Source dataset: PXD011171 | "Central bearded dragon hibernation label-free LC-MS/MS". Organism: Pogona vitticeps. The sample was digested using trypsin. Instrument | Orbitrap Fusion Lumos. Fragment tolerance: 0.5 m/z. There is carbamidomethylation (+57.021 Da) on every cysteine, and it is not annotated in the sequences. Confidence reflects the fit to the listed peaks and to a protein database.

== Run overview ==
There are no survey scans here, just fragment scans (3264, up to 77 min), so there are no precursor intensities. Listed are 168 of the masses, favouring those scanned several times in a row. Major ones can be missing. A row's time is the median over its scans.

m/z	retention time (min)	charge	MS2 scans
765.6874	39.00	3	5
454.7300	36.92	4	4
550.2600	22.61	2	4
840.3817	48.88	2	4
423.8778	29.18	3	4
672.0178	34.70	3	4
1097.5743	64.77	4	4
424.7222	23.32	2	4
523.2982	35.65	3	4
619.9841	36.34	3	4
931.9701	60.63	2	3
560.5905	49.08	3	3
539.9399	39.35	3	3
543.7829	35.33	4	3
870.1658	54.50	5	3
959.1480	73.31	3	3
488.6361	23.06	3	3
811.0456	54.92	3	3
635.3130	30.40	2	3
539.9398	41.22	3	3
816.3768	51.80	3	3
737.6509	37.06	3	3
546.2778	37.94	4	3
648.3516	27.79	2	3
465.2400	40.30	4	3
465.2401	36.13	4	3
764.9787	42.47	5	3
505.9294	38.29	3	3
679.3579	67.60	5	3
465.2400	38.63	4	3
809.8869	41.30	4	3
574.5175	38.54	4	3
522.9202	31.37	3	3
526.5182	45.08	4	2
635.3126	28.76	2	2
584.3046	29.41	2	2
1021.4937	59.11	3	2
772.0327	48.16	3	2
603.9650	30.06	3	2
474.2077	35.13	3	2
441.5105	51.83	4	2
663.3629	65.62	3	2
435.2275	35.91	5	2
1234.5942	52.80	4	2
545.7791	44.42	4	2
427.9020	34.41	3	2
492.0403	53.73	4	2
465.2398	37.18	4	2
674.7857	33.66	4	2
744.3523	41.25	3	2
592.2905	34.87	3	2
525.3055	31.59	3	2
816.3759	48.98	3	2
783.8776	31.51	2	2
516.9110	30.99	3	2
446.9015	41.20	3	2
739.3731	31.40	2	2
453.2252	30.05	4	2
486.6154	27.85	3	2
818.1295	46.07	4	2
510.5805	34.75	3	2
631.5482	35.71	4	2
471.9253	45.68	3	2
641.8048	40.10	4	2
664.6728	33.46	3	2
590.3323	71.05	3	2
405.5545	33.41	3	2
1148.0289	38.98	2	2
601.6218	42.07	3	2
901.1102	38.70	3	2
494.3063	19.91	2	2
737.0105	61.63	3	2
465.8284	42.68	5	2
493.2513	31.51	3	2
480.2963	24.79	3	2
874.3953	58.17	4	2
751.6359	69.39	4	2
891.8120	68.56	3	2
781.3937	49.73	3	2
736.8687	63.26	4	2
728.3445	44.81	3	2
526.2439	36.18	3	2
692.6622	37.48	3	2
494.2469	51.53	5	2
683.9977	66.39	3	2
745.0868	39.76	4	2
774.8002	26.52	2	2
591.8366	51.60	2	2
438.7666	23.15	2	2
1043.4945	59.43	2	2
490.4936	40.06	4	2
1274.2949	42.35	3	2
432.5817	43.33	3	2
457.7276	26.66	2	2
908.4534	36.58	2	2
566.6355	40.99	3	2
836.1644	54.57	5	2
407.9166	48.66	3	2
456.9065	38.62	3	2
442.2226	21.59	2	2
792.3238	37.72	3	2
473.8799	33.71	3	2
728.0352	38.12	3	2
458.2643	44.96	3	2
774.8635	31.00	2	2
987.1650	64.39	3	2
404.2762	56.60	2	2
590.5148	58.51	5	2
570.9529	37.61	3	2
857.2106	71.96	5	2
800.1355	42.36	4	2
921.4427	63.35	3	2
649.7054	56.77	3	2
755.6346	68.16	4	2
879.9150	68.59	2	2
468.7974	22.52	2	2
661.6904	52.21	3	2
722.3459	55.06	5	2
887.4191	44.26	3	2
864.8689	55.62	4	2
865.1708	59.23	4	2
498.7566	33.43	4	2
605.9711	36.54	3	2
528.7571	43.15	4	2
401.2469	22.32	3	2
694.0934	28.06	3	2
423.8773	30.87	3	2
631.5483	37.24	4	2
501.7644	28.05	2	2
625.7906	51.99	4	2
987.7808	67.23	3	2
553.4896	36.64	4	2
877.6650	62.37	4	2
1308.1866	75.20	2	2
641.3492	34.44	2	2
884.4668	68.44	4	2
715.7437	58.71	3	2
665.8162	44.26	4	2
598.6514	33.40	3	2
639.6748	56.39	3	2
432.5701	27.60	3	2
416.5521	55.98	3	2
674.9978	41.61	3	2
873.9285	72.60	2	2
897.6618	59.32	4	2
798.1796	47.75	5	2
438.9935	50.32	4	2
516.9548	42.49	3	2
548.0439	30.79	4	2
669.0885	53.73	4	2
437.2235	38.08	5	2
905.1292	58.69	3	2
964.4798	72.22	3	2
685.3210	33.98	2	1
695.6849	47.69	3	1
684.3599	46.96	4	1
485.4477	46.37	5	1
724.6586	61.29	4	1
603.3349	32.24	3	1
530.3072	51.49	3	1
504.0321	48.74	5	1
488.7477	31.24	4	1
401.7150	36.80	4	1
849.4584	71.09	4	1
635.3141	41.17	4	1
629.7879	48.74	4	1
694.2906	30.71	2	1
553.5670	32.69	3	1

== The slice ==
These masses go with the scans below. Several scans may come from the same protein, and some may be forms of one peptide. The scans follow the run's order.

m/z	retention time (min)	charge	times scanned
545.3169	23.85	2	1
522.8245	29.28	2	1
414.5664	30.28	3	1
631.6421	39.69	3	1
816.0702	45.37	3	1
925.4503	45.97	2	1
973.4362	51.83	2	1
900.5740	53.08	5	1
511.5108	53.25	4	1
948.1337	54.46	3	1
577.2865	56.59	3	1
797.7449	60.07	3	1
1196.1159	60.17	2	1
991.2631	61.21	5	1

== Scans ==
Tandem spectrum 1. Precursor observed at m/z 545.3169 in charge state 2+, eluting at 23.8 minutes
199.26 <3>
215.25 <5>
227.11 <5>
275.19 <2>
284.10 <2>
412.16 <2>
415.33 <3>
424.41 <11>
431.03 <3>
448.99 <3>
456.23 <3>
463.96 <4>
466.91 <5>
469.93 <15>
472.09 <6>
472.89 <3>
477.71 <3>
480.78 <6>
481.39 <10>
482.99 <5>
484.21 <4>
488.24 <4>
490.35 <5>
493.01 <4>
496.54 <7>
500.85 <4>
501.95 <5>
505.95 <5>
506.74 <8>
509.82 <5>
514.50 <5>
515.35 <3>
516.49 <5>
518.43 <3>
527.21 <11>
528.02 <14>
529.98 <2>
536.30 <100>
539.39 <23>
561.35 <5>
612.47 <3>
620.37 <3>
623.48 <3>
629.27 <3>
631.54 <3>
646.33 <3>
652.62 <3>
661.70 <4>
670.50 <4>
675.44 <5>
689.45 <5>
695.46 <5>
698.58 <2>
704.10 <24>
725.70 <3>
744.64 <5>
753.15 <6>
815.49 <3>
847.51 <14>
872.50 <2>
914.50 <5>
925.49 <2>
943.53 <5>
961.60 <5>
Match: ELGTKASKGAK [90%]
Source protein: High mobility group nucleosome-binding domain-containing protein 3 (HMGN3, A0A6J0URB8)
Fragment ions: 275.19 -> y3, 490.35 -> y5, 561.35 -> y6, 689.45 -> y7, 847.51 -> y9, 424.41 -> y9++, 815.49 -> b8, 872.50 -> b9, 925.49 -> b10-H2O, 215.25 -> a2, 536.30 -> p-H2O++

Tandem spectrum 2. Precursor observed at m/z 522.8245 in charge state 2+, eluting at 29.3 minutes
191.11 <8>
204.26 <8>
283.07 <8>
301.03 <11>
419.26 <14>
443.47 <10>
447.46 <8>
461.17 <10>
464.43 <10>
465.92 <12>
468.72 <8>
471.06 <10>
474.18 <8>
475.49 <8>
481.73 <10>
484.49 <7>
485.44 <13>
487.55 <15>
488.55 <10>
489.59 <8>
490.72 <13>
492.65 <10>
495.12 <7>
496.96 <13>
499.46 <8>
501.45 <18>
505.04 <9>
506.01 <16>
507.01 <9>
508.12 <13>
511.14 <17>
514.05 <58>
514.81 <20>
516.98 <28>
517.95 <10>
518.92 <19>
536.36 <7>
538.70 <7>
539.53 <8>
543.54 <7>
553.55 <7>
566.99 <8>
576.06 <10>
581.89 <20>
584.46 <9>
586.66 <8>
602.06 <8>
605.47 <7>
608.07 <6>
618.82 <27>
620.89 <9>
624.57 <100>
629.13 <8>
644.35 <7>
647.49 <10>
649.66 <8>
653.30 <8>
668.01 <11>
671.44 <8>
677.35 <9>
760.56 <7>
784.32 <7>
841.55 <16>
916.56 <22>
Match: KGVITVKDGK [65%]
Source protein: 60 kDa heat shock protein, mitochondrial (HSPD1, A0ABM5EQQ7), if the peptide is right
Fragment ions: 204.26 -> y2, 447.46 -> y4, 647.49 -> y6, 760.56 -> y7, 916.56 -> y9, 499.46 -> b5, 841.55 -> b8, 514.05 -> p-H2O++

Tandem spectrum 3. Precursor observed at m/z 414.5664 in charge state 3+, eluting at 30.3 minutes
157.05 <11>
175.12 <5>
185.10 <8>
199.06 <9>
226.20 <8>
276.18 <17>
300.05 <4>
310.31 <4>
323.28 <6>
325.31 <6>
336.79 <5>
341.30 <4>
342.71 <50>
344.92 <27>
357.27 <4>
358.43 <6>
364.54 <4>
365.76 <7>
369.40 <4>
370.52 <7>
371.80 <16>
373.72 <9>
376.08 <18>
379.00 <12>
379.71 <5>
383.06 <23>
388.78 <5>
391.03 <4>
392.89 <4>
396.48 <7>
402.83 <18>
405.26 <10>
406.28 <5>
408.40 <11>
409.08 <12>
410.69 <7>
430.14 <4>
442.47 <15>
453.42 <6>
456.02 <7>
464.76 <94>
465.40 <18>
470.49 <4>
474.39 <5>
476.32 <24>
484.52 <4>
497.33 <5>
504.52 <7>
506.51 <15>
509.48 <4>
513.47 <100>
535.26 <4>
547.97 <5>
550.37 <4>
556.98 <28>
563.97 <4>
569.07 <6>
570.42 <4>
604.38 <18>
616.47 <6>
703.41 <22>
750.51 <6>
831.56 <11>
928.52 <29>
Match: (+42.01)-SSPPKVKAETR [99%]
Source protein: Death-associated protein 1 (DAP, A0A6J0VEH7)
Fragment ions: 175.12 -> y1, 276.18 -> y2, 405.26 -> y3, 476.32 -> y4, 604.38 -> y5, 703.41 -> y6, 831.56 -> y7, 928.52 -> y8, 464.76 -> y8++, 513.47 -> y9++, 342.71 -> y9+++, 556.98 -> y10++, 371.80 -> y10+++, 157.05 -> y1-H2O, 199.06 -> b2-H2O

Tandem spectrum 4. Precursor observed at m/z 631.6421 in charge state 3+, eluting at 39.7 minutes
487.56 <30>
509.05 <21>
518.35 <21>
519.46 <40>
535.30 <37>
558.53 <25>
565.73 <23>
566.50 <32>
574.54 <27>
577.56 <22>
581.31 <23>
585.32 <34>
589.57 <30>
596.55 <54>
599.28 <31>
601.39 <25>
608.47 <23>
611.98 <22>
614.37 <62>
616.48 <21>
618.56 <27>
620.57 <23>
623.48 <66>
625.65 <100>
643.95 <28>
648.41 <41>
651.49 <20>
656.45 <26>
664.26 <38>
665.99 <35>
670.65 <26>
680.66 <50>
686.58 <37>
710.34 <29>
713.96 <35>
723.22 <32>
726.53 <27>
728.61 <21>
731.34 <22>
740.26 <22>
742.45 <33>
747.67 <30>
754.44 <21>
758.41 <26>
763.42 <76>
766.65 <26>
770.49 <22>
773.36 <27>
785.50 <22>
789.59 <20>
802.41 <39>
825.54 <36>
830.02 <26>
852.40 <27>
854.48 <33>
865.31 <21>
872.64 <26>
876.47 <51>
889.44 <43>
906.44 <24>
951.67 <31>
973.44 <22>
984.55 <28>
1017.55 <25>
Match: SQDRPMSSKLDLSESGR [99%]
Source protein: Zinc finger protein 638 isoform X2 (ZNF638, A0ABM5GKU6)
Fragment ions: 535.30 -> y5, 648.41 -> y6, 763.42 -> y7, 876.47 -> y8, 802.41 -> b7, 889.44 -> b8, 1017.55 -> b9, 623.48 -> b11++, 625.65 -> p-H2O+++

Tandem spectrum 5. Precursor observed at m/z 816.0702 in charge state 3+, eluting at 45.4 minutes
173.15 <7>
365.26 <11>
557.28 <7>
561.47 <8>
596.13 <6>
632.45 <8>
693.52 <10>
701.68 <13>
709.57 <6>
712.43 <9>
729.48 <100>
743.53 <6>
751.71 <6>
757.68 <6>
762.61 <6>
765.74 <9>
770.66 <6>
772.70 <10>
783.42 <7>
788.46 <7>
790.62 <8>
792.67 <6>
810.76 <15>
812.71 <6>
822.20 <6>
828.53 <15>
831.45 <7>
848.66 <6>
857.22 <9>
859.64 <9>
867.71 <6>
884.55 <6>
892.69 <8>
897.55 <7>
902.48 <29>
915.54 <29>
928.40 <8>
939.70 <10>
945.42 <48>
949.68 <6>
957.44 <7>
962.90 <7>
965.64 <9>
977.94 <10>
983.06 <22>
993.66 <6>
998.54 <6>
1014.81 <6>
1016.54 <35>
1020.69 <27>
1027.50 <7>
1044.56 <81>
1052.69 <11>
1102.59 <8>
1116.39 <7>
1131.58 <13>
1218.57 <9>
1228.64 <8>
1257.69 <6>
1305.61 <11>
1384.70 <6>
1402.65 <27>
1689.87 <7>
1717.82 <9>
Match: SQQPRFSNVPSSSESVPAGELSR [99%]
Source protein: OCIA domain-containing protein 1 (OCIAD1, A0ABM5GI98)
Fragment ions: 561.47 -> y5, 632.45 -> y6, 729.48 -> y7, 365.26 -> y7++, 828.53 -> y8, 915.54 -> y9, 1131.58 -> y11, 1218.57 -> y12, 1305.61 -> y13, 1116.39 -> y21++, 831.45 -> b7, 945.42 -> b8, 1228.64 -> b11, 1717.82 -> b16, 859.64 -> b16++, 712.43 -> y7-NH3, 897.55 -> y9-H2O, 557.28 -> y11-H2O++, 928.40 -> b8-NH3, 962.90 -> b19-H2O++, 1016.54 -> a9, 1044.56 -> y10 or b9, 1402.65 -> y14 or b13

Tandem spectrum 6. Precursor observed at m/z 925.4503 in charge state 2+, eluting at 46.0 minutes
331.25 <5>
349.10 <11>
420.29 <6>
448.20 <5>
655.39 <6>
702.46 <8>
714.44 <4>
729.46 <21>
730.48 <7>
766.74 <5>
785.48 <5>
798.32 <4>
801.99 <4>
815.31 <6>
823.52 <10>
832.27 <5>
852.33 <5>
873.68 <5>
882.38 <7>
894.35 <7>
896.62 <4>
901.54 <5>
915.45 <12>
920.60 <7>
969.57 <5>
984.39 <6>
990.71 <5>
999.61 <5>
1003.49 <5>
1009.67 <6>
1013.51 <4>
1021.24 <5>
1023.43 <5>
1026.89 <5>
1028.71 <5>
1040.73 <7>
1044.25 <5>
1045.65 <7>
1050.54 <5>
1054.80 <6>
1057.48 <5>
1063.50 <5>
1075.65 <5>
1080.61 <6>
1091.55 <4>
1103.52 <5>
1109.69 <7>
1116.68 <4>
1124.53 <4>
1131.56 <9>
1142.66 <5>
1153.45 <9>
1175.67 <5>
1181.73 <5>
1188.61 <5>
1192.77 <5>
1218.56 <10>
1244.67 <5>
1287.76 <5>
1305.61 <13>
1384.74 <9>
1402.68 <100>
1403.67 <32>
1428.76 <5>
Against scan 5, this peptide measures about 596.30 Da lighter. Recurring here: scan 5's y7, y9, y11 and y13. Moved by the same mass: scan 5's b8 to 349.10 (b3 here).
Match: FSNVPSSSESVPAGELSR [99%]
Source protein: OCIA domain-containing protein 1 (OCIAD1, A0ABM5GI98)
Fragment ions: 729.46 -> y7, 915.45 -> y9, 1131.56 -> y11, 1305.61 -> y13, 1402.68 -> y14, 349.10 -> b3, 448.20 -> b4, 1384.74 -> y14-H2O, 331.25 -> b3-H2O, 1103.52 -> b11-H2O, 420.29 -> a4, 1218.56 -> y12 or b12, 730.48 -> y7 13C, 1403.67 -> y14 13C

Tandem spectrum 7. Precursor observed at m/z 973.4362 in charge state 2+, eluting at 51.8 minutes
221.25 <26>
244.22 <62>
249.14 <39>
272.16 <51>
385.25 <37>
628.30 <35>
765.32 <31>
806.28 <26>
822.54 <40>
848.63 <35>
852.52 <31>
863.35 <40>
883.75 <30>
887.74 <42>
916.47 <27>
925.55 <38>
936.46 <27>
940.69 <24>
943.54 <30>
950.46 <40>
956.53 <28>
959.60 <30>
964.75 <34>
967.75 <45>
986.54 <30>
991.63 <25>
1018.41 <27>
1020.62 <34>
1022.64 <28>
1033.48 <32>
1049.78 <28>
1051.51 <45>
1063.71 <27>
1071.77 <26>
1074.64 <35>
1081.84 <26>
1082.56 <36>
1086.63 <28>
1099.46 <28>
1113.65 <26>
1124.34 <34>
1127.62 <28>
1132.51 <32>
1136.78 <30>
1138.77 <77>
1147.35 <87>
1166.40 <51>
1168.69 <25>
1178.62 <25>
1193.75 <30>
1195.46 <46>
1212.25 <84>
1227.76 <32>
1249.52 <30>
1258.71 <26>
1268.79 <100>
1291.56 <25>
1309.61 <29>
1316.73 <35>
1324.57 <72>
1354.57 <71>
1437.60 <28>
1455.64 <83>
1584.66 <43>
Match: TFLETSTDTSGTNEWEK [99%]
Source protein: Band 4.1-like protein 3 isoform X1 (EPB41L3, A0A6J0TT08)
Fragment ions: 806.28 -> y6, 863.35 -> y7, 950.46 -> y8, 1051.51 -> y9, 1166.40 -> y10, 1354.57 -> y12, 1455.64 -> y13, 1584.66 -> y14, 249.14 -> b2, 1249.52 -> y11-H2O, 1437.60 -> y13-H2O, 221.25 -> a2, 964.75 -> p-H2O++

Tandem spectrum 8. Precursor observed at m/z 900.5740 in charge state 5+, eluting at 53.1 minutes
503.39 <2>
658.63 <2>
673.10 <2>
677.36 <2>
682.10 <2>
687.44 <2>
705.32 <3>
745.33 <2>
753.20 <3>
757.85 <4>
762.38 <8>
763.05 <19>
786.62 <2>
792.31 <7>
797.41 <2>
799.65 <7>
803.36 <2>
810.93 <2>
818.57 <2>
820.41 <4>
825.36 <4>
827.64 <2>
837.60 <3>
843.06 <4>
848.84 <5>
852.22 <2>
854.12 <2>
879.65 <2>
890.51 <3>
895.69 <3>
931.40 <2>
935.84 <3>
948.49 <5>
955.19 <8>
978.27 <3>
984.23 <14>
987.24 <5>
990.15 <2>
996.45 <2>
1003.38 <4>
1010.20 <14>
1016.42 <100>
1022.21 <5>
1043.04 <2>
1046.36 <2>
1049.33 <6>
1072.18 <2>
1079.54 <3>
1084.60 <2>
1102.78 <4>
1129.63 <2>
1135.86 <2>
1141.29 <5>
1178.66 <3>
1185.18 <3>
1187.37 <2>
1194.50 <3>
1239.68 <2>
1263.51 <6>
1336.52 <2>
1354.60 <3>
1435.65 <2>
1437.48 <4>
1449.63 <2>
Match: no confident match

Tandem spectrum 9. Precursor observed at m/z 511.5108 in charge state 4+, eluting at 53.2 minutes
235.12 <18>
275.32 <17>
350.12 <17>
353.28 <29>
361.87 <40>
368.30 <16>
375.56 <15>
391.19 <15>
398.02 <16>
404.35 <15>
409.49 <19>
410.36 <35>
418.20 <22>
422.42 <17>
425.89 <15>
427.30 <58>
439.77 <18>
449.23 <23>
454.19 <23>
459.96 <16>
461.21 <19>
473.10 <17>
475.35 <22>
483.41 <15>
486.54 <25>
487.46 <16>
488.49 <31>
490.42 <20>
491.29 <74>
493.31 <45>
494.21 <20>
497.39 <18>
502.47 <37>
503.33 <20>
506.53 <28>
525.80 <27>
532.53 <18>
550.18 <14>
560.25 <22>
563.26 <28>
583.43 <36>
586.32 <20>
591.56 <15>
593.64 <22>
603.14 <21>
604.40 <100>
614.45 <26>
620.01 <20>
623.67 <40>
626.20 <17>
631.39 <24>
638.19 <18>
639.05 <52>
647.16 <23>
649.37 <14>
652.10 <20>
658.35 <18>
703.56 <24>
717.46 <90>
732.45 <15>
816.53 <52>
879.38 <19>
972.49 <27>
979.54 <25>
Match: GQKCEFQDAYVLISEKK [99%]
Source protein: 60 kDa heat shock protein, mitochondrial (HSPD1, A0ABM5EQQ7)
Fragment ions: 275.32 -> y2, 404.35 -> y3, 491.29 -> y4, 604.40 -> y5, 717.46 -> y6, 816.53 -> y7, 979.54 -> y8, 490.42 -> y8++, 525.80 -> y9++, 583.43 -> y10++, 439.77 -> b7++, 497.39 -> b8++, 614.45 -> b10++, 586.32 -> y5-H2O or b5-NH3

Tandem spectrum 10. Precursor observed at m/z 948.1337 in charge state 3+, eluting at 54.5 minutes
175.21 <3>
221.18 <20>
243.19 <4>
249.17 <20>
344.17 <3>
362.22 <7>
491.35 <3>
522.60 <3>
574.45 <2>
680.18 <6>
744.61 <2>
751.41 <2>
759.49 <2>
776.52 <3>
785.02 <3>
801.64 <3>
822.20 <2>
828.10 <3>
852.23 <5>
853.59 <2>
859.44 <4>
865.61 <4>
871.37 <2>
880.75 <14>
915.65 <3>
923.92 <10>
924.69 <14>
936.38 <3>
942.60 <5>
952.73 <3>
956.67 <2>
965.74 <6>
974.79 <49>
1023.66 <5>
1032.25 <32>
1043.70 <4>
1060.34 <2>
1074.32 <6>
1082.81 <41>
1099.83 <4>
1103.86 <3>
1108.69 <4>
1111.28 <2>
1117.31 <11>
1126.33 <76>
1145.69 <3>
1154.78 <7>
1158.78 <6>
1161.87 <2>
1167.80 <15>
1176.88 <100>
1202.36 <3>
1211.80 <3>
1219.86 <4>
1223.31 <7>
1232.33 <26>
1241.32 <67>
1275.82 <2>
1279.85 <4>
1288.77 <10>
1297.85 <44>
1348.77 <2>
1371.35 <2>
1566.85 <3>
Match: TFLETSTDTSGTNEWEKRLSTSPVR [99%]
Source protein: Band 4.1-like protein 3 isoform X1 (EPB41L3, A0A6J0TT08)
Fragment ions: 175.21 -> y1, 759.49 -> y7, 1043.70 -> y9, 744.61 -> y12++, 801.64 -> y13++, 852.23 -> y14++, 880.75 -> y15++, 923.92 -> y16++, 974.79 -> y17++, 1032.25 -> y18++, 1082.81 -> y19++, 1126.33 -> y20++, 1176.88 -> y21++, 1241.32 -> y22++, 1297.85 -> y23++, 865.61 -> y23+++, 1371.35 -> y24++, 249.17 -> b2, 362.22 -> b3, 491.35 -> b4, 1154.78 -> y10-H2O, 1117.31 -> y20-H2O++, 1167.80 -> y21-H2O++, 1232.33 -> y22-H2O++, 1288.77 -> y23-H2O++, 344.17 -> b3-H2O, 221.18 -> a2

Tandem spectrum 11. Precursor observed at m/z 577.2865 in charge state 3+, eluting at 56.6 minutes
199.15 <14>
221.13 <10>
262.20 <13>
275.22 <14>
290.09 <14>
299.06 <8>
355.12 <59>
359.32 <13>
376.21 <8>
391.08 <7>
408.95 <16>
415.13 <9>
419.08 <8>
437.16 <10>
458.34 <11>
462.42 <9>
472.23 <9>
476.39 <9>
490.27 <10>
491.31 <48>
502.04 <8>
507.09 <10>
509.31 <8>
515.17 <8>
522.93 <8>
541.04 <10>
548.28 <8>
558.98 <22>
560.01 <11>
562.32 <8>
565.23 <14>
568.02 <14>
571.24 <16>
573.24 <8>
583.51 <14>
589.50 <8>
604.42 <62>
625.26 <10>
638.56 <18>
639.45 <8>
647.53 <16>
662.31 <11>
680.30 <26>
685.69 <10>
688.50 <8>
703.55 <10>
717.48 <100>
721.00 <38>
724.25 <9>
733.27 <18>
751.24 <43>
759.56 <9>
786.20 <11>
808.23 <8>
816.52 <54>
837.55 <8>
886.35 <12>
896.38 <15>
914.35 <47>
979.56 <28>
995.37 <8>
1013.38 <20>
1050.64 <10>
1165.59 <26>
Against scan 9, this peptide measures about 313.18 Da lighter. Recurring here: that scan's y2, y4, y5, y6, y7, y8, y8++ and y10++.
Match: CEFQDAYVLISEKK [99%]
Source protein: 60 kDa heat shock protein, mitochondrial (HSPD1, A0ABM5EQQ7)
Fragment ions: 275.22 -> y2, 491.31 -> y4, 604.42 -> y5, 717.48 -> y6, 359.32 -> y6++, 816.52 -> y7, 408.95 -> y7++, 979.56 -> y8, 490.27 -> y8++, 1050.64 -> y9, 1165.59 -> y10, 583.51 -> y10++, 647.53 -> y11++, 721.00 -> y12++, 290.09 -> b2, 437.16 -> b3, 565.23 -> b4, 680.30 -> b5, 751.24 -> b6, 376.21 -> b6++, 914.35 -> b7, 1013.38 -> b8, 638.56 -> y11-H2O++, 419.08 -> b3-H2O, 662.31 -> b5-H2O, 733.27 -> b6-H2O, 896.38 -> b7-H2O, 995.37 -> b8-H2O

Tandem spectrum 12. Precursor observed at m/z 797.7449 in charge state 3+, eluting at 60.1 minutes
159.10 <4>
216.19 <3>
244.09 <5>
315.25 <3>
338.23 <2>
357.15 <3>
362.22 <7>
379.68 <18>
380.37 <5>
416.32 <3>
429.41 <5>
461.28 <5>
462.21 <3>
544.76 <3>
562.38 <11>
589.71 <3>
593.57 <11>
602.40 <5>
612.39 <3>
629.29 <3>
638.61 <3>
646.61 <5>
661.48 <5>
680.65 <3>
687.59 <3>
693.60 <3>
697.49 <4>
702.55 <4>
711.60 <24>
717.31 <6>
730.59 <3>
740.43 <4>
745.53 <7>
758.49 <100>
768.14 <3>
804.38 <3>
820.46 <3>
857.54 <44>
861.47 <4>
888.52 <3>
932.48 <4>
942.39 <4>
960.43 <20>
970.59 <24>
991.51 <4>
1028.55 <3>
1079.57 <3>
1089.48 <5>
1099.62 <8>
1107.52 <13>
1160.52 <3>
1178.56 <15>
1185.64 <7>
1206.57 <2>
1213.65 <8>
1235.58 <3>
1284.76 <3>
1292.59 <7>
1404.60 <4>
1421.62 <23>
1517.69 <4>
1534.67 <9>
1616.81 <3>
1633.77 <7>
Match: SKEAWDSGVFANEIVPVTVSQK [99%]
Source protein: acetyl-CoA C-acetyltransferase (ACAT1, A0A6J0UHU2)
Fragment ions: 362.22 -> y3, 461.28 -> y4, 562.38 -> y5, 661.48 -> y6, 758.49 -> y7, 379.68 -> y7++, 857.54 -> y8, 429.41 -> y8++, 970.59 -> y9, 1099.62 -> y10, 1213.65 -> y11, 1284.76 -> y12, 216.19 -> b2, 416.32 -> b4, 602.40 -> b5, 717.31 -> b6, 804.38 -> b7, 861.47 -> b8, 960.43 -> b9, 1107.52 -> b10, 1178.56 -> b11, 589.71 -> b11++, 1292.59 -> b12, 1421.62 -> b13, 711.60 -> b13++, 1534.67 -> b14, 1633.77 -> b15, 740.43 -> y7-H2O, 942.39 -> b9-H2O, 1089.48 -> b10-H2O, 1160.52 -> b11-H2O, 1404.60 -> b13-NH3, 1517.69 -> b14-NH3, 932.48 -> a9, 159.10 -> imm W

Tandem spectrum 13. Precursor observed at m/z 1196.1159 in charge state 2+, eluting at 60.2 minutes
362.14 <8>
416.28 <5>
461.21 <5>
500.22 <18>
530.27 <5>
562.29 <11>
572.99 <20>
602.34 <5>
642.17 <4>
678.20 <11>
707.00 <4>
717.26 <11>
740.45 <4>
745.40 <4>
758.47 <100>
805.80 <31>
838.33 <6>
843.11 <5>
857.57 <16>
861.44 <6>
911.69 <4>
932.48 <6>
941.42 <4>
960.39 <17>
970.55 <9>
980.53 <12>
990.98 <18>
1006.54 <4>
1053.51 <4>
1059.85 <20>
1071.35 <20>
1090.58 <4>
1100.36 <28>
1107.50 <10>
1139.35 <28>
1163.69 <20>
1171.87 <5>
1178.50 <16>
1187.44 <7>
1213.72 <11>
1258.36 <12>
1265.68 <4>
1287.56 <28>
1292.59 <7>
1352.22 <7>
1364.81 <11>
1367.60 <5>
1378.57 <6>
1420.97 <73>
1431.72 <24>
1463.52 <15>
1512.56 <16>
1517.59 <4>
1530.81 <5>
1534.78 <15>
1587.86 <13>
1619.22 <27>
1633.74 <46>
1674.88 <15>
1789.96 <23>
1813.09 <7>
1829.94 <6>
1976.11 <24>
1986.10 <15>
Same neutral mass as scan 12, at another charge and at about the same time. The peaks in common include scan 12's b15, y3, y4, y5, y7, y8, y9 and y11.
Match: SKEAWDSGVFANEIVPVTVSQK [99%]
Source protein: acetyl-CoA C-acetyltransferase (ACAT1, A0A6J0UHU2)
Fragment ions: 362.14 -> y3, 461.21 -> y4, 562.29 -> y5, 758.47 -> y7, 857.57 -> y8, 970.55 -> y9, 1213.72 -> y11, 1431.72 -> y13, 1530.81 -> y14, 1587.86 -> y15, 1674.88 -> y16, 1789.96 -> y17, 1976.11 -> y18, 416.28 -> b4, 602.34 -> b5, 717.26 -> b6, 861.44 -> b8, 960.39 -> b9, 1107.50 -> b10, 1178.50 -> b11, 1292.59 -> b12, 1534.78 -> b14, 1633.74 -> b15, 1829.94 -> b17, 740.45 -> y7-H2O, 1090.58 -> b10-NH3, 1517.59 -> b14-NH3, 932.48 -> a9

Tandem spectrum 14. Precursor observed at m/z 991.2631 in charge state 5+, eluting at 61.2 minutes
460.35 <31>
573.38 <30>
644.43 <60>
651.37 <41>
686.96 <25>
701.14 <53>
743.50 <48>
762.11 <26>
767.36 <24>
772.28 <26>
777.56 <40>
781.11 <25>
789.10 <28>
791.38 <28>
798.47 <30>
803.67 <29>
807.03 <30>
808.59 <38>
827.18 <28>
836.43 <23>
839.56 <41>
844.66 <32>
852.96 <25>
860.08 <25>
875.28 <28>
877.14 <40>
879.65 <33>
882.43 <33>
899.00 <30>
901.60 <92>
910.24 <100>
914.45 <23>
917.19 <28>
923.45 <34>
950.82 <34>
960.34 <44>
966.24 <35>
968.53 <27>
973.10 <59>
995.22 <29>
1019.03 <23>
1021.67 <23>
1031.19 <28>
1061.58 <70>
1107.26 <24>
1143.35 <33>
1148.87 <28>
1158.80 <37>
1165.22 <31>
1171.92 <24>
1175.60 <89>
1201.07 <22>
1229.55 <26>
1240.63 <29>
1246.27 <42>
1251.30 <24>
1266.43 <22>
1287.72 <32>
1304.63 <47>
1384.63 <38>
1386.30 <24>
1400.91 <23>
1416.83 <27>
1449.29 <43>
Match: unassigned

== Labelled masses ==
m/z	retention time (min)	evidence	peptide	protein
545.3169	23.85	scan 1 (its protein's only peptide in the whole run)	ELGTKASKGAK	HMGN3 (rests on one peptide)
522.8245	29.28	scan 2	KGVITVKDGK (uncertain)	HSPD1, if the peptide is right
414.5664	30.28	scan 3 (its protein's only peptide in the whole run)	(+42.01)-SSPPKVKAETR	DAP (rests on one peptide)
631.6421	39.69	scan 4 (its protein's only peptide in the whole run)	SQDRPMSSKLDLSESGR	ZNF638 (rests on one peptide)
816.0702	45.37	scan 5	SQQPRFSNVPSSSESVPAGELSR	OCIAD1
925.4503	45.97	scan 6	FSNVPSSSESVPAGELSR	OCIAD1
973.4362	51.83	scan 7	TFLETSTDTSGTNEWEK	EPB41L3
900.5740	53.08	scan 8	unassigned	-
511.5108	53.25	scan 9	GQKCEFQDAYVLISEKK	HSPD1
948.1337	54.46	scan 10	TFLETSTDTSGTNEWEKRLSTSPVR	EPB41L3
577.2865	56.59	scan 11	CEFQDAYVLISEKK	HSPD1
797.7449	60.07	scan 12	SKEAWDSGVFANEIVPVTVSQK	ACAT1
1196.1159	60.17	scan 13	SKEAWDSGVFANEIVPVTVSQK	ACAT1
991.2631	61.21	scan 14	unassigned	-

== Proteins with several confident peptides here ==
- Scans 5 and 6: 2 peptides of OCIA domain-containing protein 1 (OCIAD1, A0ABM5GI98). These scans cover residues 115-137 of its 239 residues.
- Scans 7 and 10: 2 peptides of Band 4.1-like protein 3 isoform X1 (EPB41L3, A0A6J0TT08). These scans cover residues 782-806 of its 1405 residues.
- Scans 9 and 11: 2 peptides of 60 kDa heat shock protein, mitochondrial (HSPD1, A0ABM5EQQ7). These scans cover residues 234-250 of its 570 residues. Scan 2 may belong here too.